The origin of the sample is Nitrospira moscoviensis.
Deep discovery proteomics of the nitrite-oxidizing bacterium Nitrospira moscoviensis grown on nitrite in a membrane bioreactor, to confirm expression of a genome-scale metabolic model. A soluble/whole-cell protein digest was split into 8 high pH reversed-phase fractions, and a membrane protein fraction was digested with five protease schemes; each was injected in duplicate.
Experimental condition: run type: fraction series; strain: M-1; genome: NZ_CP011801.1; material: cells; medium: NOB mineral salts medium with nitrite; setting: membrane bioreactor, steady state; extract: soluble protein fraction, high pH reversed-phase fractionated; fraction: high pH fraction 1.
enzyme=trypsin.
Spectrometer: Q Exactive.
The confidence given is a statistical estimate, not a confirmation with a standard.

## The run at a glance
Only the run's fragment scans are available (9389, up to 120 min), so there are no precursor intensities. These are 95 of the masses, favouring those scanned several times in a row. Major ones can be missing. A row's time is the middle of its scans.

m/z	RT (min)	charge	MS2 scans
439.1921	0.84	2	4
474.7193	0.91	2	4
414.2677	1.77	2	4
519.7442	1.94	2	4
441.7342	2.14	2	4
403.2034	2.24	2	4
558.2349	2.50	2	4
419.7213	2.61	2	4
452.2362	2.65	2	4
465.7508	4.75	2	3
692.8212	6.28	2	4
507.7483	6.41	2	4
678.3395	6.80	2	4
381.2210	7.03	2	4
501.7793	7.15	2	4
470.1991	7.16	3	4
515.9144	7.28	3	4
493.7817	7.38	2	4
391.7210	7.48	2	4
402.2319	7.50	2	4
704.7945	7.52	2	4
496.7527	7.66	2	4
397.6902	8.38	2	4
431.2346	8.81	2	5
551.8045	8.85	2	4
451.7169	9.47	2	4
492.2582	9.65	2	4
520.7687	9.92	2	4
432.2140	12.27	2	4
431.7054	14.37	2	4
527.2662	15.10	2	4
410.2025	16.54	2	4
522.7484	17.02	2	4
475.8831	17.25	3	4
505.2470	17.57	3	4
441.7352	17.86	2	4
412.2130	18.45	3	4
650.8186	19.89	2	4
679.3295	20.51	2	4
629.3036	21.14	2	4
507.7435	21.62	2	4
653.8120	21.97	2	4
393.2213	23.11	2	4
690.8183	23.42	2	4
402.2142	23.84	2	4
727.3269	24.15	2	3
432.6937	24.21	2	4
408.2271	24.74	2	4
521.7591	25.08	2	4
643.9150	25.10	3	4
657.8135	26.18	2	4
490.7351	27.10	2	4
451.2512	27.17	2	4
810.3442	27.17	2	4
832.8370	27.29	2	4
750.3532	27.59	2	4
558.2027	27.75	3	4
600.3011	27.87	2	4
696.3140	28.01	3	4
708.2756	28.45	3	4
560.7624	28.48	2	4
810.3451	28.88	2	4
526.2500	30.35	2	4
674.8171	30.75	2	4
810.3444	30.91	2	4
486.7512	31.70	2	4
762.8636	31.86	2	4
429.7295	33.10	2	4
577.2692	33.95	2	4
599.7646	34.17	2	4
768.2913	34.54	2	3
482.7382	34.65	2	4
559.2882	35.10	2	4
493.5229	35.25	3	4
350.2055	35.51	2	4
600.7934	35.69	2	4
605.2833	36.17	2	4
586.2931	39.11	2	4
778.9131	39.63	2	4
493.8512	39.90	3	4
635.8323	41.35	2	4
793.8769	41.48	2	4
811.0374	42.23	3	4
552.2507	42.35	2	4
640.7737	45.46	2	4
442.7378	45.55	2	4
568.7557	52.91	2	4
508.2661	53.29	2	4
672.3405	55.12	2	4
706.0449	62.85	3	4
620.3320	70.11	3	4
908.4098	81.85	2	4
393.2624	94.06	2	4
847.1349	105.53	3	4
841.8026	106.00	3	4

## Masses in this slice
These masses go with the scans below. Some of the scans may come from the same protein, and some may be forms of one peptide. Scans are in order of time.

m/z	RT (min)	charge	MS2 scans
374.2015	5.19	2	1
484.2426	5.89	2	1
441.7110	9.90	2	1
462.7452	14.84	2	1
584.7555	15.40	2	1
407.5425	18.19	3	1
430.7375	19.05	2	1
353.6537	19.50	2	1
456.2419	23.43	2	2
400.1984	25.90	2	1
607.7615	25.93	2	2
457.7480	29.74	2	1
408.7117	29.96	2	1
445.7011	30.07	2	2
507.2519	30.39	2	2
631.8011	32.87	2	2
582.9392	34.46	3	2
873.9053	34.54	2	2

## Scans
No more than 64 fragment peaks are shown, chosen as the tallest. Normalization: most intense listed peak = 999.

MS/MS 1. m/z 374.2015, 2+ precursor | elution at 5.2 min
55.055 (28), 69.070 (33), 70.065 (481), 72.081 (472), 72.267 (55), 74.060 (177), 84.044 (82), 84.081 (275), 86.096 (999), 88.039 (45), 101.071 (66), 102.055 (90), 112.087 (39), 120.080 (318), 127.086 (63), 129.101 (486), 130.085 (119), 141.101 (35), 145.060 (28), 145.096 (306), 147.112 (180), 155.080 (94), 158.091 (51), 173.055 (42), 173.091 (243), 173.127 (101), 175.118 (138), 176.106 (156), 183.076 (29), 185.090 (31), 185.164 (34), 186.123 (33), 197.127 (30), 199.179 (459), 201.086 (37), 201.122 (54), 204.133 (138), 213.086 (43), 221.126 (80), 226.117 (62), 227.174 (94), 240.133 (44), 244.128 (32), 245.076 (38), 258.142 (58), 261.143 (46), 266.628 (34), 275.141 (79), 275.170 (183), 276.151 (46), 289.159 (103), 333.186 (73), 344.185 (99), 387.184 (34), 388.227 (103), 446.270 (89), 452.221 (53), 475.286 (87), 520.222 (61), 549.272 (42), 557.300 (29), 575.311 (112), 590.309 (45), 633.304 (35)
Matches: {"TAELSAR": 0.95}
Source protein: tRNA threonylcarbamoyladenosine biosynthesis protein TsaE (NITMOv2_4472, A0A0K2GIT3)
Peak annotations: a1 at 74.060, Imm-E-H2O at 84.044, Imm-L/I at 86.096, Imm-E at 102.055, Imm-R-NH3 at 112.087, a2 at 145.096, b2-H2O at 155.080, y1-NH3 at 158.091, b2 at 173.091, y1 at 175.118, y3 at 333.186, y4 at 446.270, y5-H2O at 557.300, y5 at 575.311

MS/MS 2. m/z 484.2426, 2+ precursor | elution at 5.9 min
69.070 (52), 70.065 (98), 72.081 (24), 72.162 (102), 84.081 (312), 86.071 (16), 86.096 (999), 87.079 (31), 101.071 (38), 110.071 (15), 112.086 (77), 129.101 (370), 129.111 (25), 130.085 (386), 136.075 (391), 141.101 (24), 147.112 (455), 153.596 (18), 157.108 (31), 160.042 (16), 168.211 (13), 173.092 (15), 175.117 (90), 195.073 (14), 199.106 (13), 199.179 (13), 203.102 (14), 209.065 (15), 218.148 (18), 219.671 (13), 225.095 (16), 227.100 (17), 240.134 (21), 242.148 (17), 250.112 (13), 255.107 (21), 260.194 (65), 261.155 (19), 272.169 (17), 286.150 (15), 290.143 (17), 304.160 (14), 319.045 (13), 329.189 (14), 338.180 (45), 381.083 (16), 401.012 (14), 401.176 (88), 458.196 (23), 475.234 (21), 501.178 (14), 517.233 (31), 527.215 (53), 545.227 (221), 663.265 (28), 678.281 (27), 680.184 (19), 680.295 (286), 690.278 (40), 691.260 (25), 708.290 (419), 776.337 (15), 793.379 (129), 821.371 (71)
Matches: {"REDGSYIK": 0.99}
Source protein: Large ribosomal subunit protein uL14 (rplN, A0A0K2G9V3)
Peak annotations: Imm-K-NH3 at 84.081, Imm-L/I at 86.096, Imm-R-NH3 at 112.086, y1-H2O at 129.101, a1 at 129.111, y1-NH3 at 130.085, Imm-Y at 136.075, y1 at 147.112, y2 at 260.194, b2 at 286.150, b3 at 401.176, b4 at 458.196, p-H2O^2 at 475.234, a5 at 517.233, b5-H2O at 527.215, b5 at 545.227, a6 at 680.295, b6-H2O at 690.278, b6-NH3 at 691.260, b6 at 708.290, a7 at 793.379, b7 at 821.371

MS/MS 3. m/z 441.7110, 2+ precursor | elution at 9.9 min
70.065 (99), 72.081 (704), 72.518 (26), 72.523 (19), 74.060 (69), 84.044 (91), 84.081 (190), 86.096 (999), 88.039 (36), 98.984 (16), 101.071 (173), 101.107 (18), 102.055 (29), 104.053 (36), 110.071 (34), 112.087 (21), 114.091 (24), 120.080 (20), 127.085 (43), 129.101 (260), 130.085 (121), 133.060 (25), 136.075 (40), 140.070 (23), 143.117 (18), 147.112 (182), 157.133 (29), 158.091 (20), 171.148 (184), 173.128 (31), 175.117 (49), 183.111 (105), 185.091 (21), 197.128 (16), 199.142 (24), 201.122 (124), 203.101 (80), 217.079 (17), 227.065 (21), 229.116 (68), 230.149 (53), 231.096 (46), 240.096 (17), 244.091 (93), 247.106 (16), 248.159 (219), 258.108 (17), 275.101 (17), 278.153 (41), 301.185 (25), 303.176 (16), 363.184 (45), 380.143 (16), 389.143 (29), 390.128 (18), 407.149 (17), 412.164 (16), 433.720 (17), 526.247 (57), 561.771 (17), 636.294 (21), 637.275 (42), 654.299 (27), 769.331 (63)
Matches: {"LDQYDTK": 0.99}
Source protein: Aspartyl/glutamyl-tRNA(Asn/Gln) amidotransferase subunit C (gatC, A0A0K2GFV1)
Peak annotations: Imm-T at 74.060, Imm-Q-NH3 at 84.044, Imm-K-NH3 at 84.081, Imm-L/I at 86.096, Imm-D at 88.039, Imm-Q at 101.071, Imm-K at 101.107, y1-H2O at 129.101, y1-NH3 at 130.085, Imm-Y at 136.075, y1 at 147.112, a2 at 201.122, DT internal at 217.079, b2 at 229.116, y2-H2O at 230.149, DQ internal at 244.091, y2 at 248.159, y3 at 363.184, YDT internal at 380.143, y4 at 526.247, y5-H2O at 636.294, y5-NH3 at 637.275, y5 at 654.299, y6 at 769.331

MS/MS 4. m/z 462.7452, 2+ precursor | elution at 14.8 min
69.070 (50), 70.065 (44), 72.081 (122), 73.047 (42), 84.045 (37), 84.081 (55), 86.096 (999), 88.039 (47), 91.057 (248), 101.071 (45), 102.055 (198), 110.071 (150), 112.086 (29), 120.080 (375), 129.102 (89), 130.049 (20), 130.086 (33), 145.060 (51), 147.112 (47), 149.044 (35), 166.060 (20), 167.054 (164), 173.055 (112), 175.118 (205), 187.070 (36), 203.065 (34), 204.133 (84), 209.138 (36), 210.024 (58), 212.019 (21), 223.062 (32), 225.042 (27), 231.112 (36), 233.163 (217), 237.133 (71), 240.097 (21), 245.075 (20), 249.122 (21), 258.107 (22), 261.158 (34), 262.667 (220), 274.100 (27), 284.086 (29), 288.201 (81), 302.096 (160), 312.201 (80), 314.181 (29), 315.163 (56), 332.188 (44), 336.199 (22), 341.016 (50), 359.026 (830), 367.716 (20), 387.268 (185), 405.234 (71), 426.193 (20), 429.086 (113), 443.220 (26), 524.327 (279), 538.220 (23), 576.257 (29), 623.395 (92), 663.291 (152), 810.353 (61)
Matches: {"DGEVHVIR": 0.99}
Source protein: Diaminopimelate decarboxylase (lysA, A0A0K2G781)
Peak annotations: Imm-V at 72.081, Imm-E-H2O at 84.045, Imm-L/I at 86.096, a1 at 88.039, Imm-E at 102.055, Imm-H at 110.071, Imm-R-NH3 at 112.086, a2 at 145.060, b2 at 173.055, y1 at 175.118, GE internal at 187.070, VH-CO internal at 209.138, VH internal at 237.133, y4^2 at 262.667, a3 at 274.100, b3-H2O at 284.086, y2 at 288.201, b3 at 302.096, y5^2 at 312.201, VHV internal at 336.199, y6-H2O^2 at 367.716, y3 at 387.268, y7^2 at 405.234, y4 at 524.327, b5 at 538.220, y5 at 623.395

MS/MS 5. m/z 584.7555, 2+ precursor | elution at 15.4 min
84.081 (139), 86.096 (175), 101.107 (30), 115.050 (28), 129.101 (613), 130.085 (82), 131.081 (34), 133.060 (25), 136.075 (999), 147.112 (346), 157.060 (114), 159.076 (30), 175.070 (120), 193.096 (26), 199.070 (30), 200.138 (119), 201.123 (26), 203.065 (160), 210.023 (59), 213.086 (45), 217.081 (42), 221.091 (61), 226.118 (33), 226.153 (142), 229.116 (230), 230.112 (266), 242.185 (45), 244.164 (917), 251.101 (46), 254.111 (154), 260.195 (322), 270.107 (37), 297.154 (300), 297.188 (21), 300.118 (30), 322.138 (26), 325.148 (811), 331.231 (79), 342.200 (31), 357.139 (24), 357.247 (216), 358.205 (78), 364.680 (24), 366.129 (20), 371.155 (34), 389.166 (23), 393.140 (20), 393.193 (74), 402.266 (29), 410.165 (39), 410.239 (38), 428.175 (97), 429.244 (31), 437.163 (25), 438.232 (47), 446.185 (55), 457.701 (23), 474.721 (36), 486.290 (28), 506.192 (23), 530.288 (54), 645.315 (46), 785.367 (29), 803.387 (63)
Matches: {"SDYGTDTAKPN": 0.98}
Source protein: Uncharacterized protein (NITMOv2_1768, A0A0K2GB67)
Peak annotations: Imm-K-NH3 at 84.081, Imm-K at 101.107, y1-H2O at 115.050, y1 at 133.060, Imm-Y at 136.075, a2 at 175.070, b2 at 203.065, y2-NH3 at 213.086, y2 at 230.112, AKP internal at 297.188, YGT internal at 322.138, y3 at 358.205, y7-H2O^2 at 364.680, b3 at 366.129, TDTA internal at 389.166, y8-H2O^2 at 393.193, y4 at 429.244, DYGT internal at 437.163, y9-H2O^2 at 474.721, y5 at 530.288, y6 at 645.315, y8-H2O at 785.367, y8 at 803.387

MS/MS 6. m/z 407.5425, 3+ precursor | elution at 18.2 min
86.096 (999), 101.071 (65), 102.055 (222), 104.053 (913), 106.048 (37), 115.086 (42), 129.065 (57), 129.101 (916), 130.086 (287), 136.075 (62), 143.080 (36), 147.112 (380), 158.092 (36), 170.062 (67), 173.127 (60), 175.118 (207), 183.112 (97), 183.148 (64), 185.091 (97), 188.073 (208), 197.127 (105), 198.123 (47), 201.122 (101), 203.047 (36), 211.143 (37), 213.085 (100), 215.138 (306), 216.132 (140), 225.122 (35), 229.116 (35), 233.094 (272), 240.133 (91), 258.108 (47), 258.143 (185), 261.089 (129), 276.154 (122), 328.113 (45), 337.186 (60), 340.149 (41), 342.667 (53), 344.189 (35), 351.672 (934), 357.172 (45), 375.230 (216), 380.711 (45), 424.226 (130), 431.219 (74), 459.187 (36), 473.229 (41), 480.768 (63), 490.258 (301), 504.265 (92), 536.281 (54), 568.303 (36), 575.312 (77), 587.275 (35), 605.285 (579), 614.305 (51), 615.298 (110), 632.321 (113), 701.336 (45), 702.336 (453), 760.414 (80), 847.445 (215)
Matches: {"MEISKQEVEK": 0.99}
Source protein: Aspartyl/glutamyl-tRNA(Asn/Gln) amidotransferase subunit C (gatC, A0A0K2GFV1)
Peak annotations: Imm-L/I at 86.096, Imm-Q at 101.071, Imm-E at 102.055, Imm-M at 104.053, y1-H2O at 129.101, y1-NH3 at 130.086, y1 at 147.112, IS-CO internal at 173.127, IS-H2O internal at 183.112, SK-H2O internal at 198.123, IS internal at 201.122, SK internal at 216.132, EV internal at 229.116, a2 at 233.094, QE internal at 258.108, y2-H2O at 258.143, b2 at 261.089, y2 at 276.154, SKQ internal at 344.189, QEV internal at 357.172, y6^2 at 380.711, y7^2 at 424.226, SKQE internal at 473.229, y8^2 at 480.768, y4 at 504.265, y9-H2O^2 at 536.281, y5-H2O at 614.305, y5-NH3 at 615.298, y5 at 632.321, y6 at 760.414, y7 at 847.445
Probably co-isolated: LPDDTVR (2+, m/z 408.21): y1 at 175.118, b2 at 211.143, y3 at 375.230, y4 at 490.258, y5 at 605.285, y6 at 702.336

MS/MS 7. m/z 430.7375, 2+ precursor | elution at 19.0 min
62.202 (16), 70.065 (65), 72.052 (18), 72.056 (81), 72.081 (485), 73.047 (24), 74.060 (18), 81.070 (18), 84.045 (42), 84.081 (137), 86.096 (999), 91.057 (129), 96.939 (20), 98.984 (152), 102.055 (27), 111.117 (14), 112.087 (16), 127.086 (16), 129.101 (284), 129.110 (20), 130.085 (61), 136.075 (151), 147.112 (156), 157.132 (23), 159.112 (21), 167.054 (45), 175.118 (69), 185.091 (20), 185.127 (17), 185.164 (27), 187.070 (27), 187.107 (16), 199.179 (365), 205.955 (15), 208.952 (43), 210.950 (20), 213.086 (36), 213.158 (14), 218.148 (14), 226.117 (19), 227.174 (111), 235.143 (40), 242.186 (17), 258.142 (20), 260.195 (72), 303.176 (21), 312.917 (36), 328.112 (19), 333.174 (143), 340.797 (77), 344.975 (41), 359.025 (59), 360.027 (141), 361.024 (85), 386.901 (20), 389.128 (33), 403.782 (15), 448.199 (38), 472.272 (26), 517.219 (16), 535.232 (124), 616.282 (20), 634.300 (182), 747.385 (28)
Matches: {"LLVSDGEK": 0.99}
Source protein: Aspartyl/glutamyl-tRNA(Asn/Gln) amidotransferase subunit C (gatC, A0A0K2GFV1)
Peak annotations: Imm-V at 72.081, Imm-E-H2O at 84.045, Imm-K-NH3 at 84.081, Imm-L/I at 86.096, Imm-E at 102.055, y1-H2O at 129.101, y1-NH3 at 130.085, y1 at 147.112, VS-CO internal at 159.112, LV-CO internal at 185.164, GE internal at 187.070, VS internal at 187.107, a2 at 199.179, LV internal at 213.158, b2 at 227.174, y2-H2O at 258.142, y3 at 333.174, SDGE internal at 389.128, y4 at 448.199, y5-H2O at 517.219, y5 at 535.232, y6 at 634.300, y7 at 747.385

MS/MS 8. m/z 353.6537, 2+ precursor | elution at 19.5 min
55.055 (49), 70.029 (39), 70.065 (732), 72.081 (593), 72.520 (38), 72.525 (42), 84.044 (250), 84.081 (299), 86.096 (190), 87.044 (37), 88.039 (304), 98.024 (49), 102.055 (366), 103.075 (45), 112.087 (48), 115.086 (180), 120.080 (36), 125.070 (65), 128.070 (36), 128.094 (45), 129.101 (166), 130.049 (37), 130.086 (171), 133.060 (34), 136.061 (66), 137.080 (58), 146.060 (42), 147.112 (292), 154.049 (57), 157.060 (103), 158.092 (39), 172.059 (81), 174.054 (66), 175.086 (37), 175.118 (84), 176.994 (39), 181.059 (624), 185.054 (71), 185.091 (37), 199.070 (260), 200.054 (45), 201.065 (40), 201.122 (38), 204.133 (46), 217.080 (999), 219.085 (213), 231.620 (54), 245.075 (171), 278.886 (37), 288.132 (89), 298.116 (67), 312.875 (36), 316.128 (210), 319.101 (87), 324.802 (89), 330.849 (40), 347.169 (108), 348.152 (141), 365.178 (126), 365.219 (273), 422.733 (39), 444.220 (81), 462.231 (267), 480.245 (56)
Matches: unidentified

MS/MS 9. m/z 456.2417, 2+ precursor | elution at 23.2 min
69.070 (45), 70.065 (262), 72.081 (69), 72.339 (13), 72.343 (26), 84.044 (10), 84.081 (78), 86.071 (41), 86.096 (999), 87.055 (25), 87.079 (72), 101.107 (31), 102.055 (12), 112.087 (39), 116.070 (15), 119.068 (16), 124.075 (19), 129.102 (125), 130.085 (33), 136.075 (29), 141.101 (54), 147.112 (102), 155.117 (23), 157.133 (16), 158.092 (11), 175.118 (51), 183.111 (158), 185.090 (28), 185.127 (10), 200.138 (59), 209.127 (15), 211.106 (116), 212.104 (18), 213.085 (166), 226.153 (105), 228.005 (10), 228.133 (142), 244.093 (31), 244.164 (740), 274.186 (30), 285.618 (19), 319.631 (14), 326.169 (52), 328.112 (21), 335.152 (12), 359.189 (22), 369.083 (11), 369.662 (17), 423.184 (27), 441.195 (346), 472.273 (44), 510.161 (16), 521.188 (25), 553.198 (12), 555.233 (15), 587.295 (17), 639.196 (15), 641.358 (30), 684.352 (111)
Matches: {"INPDIDPK": 0.99}
Source protein: Diaminopimelate decarboxylase (lysA, A0A0K2G781)
Peak annotations: Imm-P at 70.065, Imm-K-NH3 at 84.081, Imm-L/I at 86.096, Imm-N at 87.055, Imm-K at 101.107, y1-H2O at 129.102, y1-NH3 at 130.085, y1 at 147.112, PD-CO internal at 185.090, a2 at 200.138, b2-NH3 at 211.106, PD internal at 213.085, y2-H2O at 226.153, b2 at 228.133, y2 at 244.164, PDI internal at 326.169, y3 at 359.189, b4-NH3 at 423.184, PDID internal at 441.195, y4 at 472.273, y5 at 587.295, y6 at 684.352

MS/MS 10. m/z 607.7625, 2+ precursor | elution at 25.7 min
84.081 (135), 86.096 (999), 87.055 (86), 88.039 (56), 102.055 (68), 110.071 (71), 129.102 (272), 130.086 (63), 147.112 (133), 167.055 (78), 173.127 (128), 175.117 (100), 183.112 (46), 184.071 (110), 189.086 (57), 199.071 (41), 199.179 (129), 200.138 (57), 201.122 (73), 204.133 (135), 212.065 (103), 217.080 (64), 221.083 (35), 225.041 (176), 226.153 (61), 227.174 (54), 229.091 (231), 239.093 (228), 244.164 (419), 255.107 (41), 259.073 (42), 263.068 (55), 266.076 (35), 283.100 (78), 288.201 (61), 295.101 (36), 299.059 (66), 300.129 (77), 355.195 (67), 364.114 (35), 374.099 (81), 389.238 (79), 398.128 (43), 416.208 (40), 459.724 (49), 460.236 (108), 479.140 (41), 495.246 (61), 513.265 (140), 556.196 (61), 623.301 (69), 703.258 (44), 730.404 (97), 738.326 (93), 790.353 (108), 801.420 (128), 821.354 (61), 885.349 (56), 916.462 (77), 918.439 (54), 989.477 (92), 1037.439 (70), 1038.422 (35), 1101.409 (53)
Matches: {"ISEM[+15.9949]DYSEPK": 0.99}
Source protein: CBS domain-containing protein (NITMOv2_1735, A0A0K2GB32)
Peak annotations: Imm-K-NH3 at 84.081, Imm-L/I at 86.096, Imm-D at 88.039, Imm-E at 102.055, y1-H2O at 129.102, y1-NH3 at 130.086, y1 at 147.112, a2 at 173.127, b2-H2O at 183.112, b2 at 201.122, y2-H2O at 226.153, y2 at 244.164, y3-H2O at 355.195, SEM[+15.9949] internal at 364.114, y4 at 460.236, SEM[+15.9949]D internal at 479.140, y5 at 623.301, y6 at 738.326, y7 at 885.349, y9-CH4SO at 1037.439

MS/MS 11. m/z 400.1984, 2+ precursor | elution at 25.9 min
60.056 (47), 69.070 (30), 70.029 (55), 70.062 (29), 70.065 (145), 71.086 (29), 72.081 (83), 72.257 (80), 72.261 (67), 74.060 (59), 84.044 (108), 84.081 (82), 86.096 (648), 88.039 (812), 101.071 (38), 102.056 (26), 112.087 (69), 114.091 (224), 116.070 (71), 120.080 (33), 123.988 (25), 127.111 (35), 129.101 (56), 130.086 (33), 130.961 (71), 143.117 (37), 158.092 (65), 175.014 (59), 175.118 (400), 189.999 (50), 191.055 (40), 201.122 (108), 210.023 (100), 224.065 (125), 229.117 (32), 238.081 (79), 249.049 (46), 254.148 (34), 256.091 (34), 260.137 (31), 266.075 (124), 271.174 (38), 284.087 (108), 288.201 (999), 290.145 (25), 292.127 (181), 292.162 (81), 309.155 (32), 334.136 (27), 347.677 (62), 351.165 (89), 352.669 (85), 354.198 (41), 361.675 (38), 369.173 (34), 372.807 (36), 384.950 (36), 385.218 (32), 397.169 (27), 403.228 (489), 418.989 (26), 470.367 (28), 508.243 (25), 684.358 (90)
Matches: {"[-17.0265]-QDGIDIR": 0.95}
Source protein: Diaminopimelate decarboxylase (lysA, A0A0K2G781)
Peak annotations: a1 at 84.044, Imm-L/I at 86.096, Imm-D at 88.039, Imm-Q at 101.071, Imm-R-NH3 at 112.087, y1-NH3 at 158.092, y1 at 175.118, ID-CO internal at 201.122, ID internal at 229.117, a3 at 256.091, b3-H2O at 266.075, y2-NH3 at 271.174, b3 at 284.087, y2 at 288.201, a4 at 369.173, y3-H2O at 385.218, b4 at 397.169, y3 at 403.228

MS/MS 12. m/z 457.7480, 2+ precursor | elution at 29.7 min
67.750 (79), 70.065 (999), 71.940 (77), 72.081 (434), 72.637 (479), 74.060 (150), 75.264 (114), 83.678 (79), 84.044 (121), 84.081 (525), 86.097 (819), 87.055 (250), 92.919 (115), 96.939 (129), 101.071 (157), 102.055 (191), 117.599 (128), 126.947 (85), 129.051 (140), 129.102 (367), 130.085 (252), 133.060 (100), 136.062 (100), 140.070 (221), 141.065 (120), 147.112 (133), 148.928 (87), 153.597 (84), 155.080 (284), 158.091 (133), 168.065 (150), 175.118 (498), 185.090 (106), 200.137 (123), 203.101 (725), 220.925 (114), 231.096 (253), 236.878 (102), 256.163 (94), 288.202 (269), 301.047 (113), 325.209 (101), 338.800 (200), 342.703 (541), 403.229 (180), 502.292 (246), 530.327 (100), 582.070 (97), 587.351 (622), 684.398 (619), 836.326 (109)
Matches: {"TEPGIEIR": 0.98}
Source protein: Cobalt-precorrin-5B C(1)-methyltransferase (cbiD, A0A0K2GAP4)
Peak annotations: Imm-P at 70.065, a1 at 74.060, Imm-E-H2O at 84.044, Imm-L/I at 86.097, Imm-E at 102.055, PG internal at 155.080, y1-NH3 at 158.091, y1 at 175.118, a2 at 203.101, b2 at 231.096, y2 at 288.202, y6^2 at 342.703, y4 at 530.327, y5 at 587.351, y6 at 684.398

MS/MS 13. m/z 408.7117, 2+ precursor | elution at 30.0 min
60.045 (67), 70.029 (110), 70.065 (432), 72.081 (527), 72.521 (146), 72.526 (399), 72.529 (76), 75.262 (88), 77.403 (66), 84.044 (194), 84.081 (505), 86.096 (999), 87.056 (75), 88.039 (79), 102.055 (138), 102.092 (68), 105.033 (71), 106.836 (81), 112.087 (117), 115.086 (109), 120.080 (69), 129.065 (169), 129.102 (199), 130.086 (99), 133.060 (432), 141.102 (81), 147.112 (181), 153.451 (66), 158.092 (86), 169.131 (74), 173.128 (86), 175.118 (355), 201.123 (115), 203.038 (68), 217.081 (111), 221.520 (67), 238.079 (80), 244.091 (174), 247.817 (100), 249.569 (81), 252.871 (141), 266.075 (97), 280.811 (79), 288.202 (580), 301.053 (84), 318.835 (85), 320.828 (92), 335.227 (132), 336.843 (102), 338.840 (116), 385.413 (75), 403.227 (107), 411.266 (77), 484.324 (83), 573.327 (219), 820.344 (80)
Matches: {"QDGIDIR": 0.45, "DQGIDLR": 0.35}
Source protein: Diaminopimelate decarboxylase (lysA, A0A0K2G781), if the peptide is right
Peak annotations, taking the likeliest candidate: Imm-Q-NH3 at 84.044, Imm-L/I at 86.096, Imm-D at 88.039, Imm-R-NH3 at 112.087, y1-NH3 at 158.092, y1 at 175.118, b2 at 244.091, y2 at 288.202, y3 at 403.227, y5 at 573.327

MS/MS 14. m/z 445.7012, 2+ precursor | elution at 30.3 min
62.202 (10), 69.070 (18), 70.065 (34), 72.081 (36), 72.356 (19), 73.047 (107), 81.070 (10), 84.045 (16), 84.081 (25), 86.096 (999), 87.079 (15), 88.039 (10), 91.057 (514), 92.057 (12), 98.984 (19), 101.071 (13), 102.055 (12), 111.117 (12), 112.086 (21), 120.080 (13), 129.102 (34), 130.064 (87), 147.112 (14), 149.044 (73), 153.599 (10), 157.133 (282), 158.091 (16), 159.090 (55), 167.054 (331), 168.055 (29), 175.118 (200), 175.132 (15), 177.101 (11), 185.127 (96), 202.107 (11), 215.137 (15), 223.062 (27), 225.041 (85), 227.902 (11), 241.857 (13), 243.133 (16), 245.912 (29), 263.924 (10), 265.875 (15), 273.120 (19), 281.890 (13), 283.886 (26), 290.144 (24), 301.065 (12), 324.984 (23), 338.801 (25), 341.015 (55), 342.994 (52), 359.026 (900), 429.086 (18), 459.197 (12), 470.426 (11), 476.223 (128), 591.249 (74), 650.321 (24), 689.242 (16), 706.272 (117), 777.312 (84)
Matches: {"LADDWDR": 0.99}
Source protein: Response regulatory domain-containing protein (NITMOv2_4041, A0A0K2GHK2)
Peak annotations: Imm-L/I at 86.096, Imm-D at 88.039, Imm-R-NH3 at 112.086, a2 at 157.133, y1-NH3 at 158.091, Imm-W at 159.090, y1 at 175.118, b2 at 185.127, y2-NH3 at 273.120, y2 at 290.144, y3-NH3 at 459.197, y3 at 476.223, y4 at 591.249, y5-NH3 at 689.242, y5 at 706.272, y6 at 777.312

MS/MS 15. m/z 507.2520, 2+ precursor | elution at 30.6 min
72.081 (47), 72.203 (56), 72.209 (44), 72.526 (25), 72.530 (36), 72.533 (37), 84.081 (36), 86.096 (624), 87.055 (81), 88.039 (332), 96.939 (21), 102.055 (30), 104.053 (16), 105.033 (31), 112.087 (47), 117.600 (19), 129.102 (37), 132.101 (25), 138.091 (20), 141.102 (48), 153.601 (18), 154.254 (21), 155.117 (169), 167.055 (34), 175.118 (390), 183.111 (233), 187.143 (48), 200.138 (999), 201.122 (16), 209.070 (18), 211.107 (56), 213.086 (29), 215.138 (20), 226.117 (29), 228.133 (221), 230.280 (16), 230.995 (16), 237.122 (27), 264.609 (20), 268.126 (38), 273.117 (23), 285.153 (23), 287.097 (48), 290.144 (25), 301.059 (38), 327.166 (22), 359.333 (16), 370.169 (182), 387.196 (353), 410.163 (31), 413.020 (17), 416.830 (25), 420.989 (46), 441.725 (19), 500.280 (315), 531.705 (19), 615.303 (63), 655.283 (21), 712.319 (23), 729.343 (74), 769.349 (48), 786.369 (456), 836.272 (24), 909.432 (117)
Matches: {"NLGNDIPDR": 0.99}
Source protein: Putative Oligoendopeptidase F (NITMOv2_3603, A0A0K2GGB6)
Peak annotations: Imm-L/I at 86.096, a1 at 87.055, Imm-D at 88.039, Imm-R-NH3 at 112.087, y1 at 175.118, a2 at 200.138, b2-NH3 at 211.107, PD internal at 213.086, b2 at 228.133, b3-NH3 at 268.126, y2-NH3 at 273.117, b3 at 285.153, GND internal at 287.097, y2 at 290.144, y3-NH3 at 370.169, y3 at 387.196, y4 at 500.280, y5 at 615.303, y6-NH3 at 712.319, y6 at 729.343, y7-NH3 at 769.349, y7 at 786.369

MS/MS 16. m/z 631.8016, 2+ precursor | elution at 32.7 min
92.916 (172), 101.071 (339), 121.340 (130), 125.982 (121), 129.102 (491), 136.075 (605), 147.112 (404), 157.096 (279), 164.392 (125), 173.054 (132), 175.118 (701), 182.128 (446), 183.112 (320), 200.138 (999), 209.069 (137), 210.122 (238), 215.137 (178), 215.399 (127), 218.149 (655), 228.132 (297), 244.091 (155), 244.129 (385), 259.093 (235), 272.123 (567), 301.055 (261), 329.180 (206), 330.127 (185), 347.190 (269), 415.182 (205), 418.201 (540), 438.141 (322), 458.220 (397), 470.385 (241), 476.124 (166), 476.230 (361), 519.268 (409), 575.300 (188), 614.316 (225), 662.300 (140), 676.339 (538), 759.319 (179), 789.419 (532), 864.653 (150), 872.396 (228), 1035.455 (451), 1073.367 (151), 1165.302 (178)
Matches: {"QVYLEPDQDR": 0.85}
Source protein: Predicted DNA-binding protein ribbon-helix-helix domain-containing protein (NITMOv2_3054, A0A0K2GES8)
Peak annotations: a1 at 101.071, Imm-Y at 136.075, y1 at 175.118, a2 at 200.138, b2-H2O at 210.122, b2 at 228.132, y3 at 418.201, y6 at 759.319, y7 at 872.396, y8 at 1035.455

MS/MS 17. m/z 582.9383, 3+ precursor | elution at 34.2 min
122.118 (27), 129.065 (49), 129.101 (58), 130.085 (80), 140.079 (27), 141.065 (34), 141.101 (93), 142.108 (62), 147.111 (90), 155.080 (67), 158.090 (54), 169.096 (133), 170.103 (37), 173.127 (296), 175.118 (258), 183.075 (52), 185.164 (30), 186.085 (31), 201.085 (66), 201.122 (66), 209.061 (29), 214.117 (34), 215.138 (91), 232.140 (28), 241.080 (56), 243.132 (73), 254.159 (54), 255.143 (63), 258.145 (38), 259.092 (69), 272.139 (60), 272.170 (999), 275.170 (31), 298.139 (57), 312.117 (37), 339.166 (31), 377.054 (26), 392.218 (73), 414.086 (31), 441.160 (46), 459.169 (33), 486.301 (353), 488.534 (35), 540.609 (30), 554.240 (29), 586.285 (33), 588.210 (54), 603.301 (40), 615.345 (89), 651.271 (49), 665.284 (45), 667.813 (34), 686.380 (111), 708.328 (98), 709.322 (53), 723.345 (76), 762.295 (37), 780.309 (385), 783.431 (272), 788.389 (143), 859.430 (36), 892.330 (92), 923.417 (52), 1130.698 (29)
Matches: {"VNTGTDSDSSPAEPTLR": 0.90}
Source protein: Putative Tn7-like transposition protein C (NITMOv2_0118, A0A0K2G6J0)
Peak annotations: y1-NH3 at 158.090, y1 at 175.118, b2 at 214.117, b3-NH3 at 298.139, y7^2 at 392.218, y4 at 486.301, y5 at 615.345, y6 at 686.380, y7 at 783.431

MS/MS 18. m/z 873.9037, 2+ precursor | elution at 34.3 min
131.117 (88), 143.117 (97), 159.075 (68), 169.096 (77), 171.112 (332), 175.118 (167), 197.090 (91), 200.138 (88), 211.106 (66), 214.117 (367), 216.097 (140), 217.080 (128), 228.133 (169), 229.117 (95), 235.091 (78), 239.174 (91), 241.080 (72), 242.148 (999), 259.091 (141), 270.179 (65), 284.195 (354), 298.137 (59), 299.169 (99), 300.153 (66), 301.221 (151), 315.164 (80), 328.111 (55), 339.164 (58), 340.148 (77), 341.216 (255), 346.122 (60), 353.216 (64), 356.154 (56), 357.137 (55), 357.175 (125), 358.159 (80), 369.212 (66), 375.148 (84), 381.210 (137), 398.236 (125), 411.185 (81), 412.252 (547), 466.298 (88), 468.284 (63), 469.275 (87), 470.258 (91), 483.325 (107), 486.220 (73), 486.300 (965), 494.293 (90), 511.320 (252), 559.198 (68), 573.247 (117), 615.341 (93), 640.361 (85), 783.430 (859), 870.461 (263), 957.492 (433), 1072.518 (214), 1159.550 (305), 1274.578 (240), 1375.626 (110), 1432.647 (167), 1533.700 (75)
Same neutral mass as scan 17, at another charge and at about the same time. The peaks in common include that scan's b2, y1, y4, y5 and y7.
Matches: {"VNTGTDSDSSPAEPTLR": 0.99}
Source protein: Putative Tn7-like transposition protein C (NITMOv2_0118, A0A0K2G6J0)
Peak annotations: TG internal at 159.075, PA internal at 169.096, y1 at 175.118, b2-NH3 at 197.090, b2 at 214.117, NT internal at 216.097, TD internal at 217.080, b3-NH3 at 298.137, b3 at 315.164, TGTD internal at 375.148, y4-NH3 at 469.275, y4 at 486.300, y5 at 615.341, y7 at 783.430, y8 at 870.461, y9 at 957.492, y10 at 1072.518, y11 at 1159.550, y12 at 1274.578, y13 at 1375.626, y14 at 1432.647, y15 at 1533.700

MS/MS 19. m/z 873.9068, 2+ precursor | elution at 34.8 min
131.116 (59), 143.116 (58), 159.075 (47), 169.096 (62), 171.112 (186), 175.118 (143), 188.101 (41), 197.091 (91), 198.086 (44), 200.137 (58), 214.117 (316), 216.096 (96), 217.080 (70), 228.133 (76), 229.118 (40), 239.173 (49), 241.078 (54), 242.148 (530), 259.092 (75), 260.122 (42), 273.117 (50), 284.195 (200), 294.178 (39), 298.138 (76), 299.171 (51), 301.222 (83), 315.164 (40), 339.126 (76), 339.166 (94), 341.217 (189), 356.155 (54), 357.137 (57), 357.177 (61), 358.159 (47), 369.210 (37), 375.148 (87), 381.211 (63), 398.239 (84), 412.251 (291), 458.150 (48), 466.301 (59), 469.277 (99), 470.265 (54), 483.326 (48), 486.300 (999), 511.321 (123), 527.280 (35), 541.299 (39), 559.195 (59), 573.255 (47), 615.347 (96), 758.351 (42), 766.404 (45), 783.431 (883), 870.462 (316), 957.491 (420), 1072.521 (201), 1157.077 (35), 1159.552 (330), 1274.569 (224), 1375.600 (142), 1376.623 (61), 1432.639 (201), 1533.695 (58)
The same neutral mass as scan 17, at another charge. Shared peaks include scan 17's b2, y1, y4, y5 and y7.
Matches: {"VNTGTDSDSSPAEPTLR": 0.99}
Source protein: Putative Tn7-like transposition protein C (NITMOv2_0118, A0A0K2G6J0)
Peak annotations: TG internal at 159.075, PA internal at 169.096, y1 at 175.118, NT-CO internal at 188.101, b2-NH3 at 197.091, NT-H2O internal at 198.086, b2 at 214.117, NT internal at 216.096, TD internal at 217.080, TGT internal at 260.122, NTG internal at 273.117, b3-NH3 at 298.138, b3 at 315.164, TGTD internal at 375.148, y4-NH3 at 469.277, y4 at 486.300, y5 at 615.347, y15-H2O^2 at 758.351, y7-NH3 at 766.404, y7 at 783.431, y8 at 870.462, y9 at 957.491, y10 at 1072.521, y11 at 1159.552, y12 at 1274.569, y14 at 1432.639, y15 at 1533.695

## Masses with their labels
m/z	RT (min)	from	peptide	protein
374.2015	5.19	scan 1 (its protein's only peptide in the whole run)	TAELSAR	tRNA threonylcarbamoyladenosine biosynthesis protein TsaE (A0A0K2GIT3) (rests on one peptide)
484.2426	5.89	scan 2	REDGSYIK	rplN
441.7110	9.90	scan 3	LDQYDTK	gatC
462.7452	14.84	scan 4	DGEVHVIR	lysA
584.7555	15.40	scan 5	SDYGTDTAKPN	Uncharacterized protein (A0A0K2GB67)
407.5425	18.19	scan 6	MEISKQEVEK	gatC
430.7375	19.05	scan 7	LLVSDGEK	gatC
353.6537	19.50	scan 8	unknown	-
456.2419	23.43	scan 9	INPDIDPK	lysA
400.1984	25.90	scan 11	[-17.0265]-QDGIDIR	lysA
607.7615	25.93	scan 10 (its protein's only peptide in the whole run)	ISEM[+15.9949]DYSEPK	CBS domain-containing protein (A0A0K2GB32) (rests on one peptide)
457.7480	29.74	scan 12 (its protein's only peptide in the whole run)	TEPGIEIR	cbiD (rests on one peptide)
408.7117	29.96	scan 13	QDGIDIR (only a guess)	lysA, if the peptide is right
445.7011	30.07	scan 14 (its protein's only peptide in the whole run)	LADDWDR	Response regulatory domain-containing protein (A0A0K2GHK2) (rests on one peptide)
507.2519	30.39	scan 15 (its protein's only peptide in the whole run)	NLGNDIPDR	Putative Oligoendopeptidase F (A0A0K2GGB6) (rests on one peptide)
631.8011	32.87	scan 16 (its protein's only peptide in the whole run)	QVYLEPDQDR	Predicted DNA-binding protein ribbon-helix-helix domain-containing protein (A0A0K2GES8) (rests on one peptide)
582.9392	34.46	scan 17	VNTGTDSDSSPAEPTLR	Putative Tn7-like transposition protein C (A0A0K2G6J0)
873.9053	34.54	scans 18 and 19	VNTGTDSDSSPAEPTLR	Putative Tn7-like transposition protein C (A0A0K2G6J0)

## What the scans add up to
- Scans 3, 6 and 7: 3 peptides of Aspartyl/glutamyl-tRNA(Asn/Gln) amidotransferase subunit C (gatC, A0A0K2GFV1). These scans cover residues 1-10, 17-24 and 41-47 of its 95 residues.
- Scans 4, 9 and 11: 3 peptides of Diaminopimelate decarboxylase (lysA, A0A0K2G781). These scans cover residues 150-157, 226-232 and 394-401 of its 420 residues. Scan 13 may belong here too.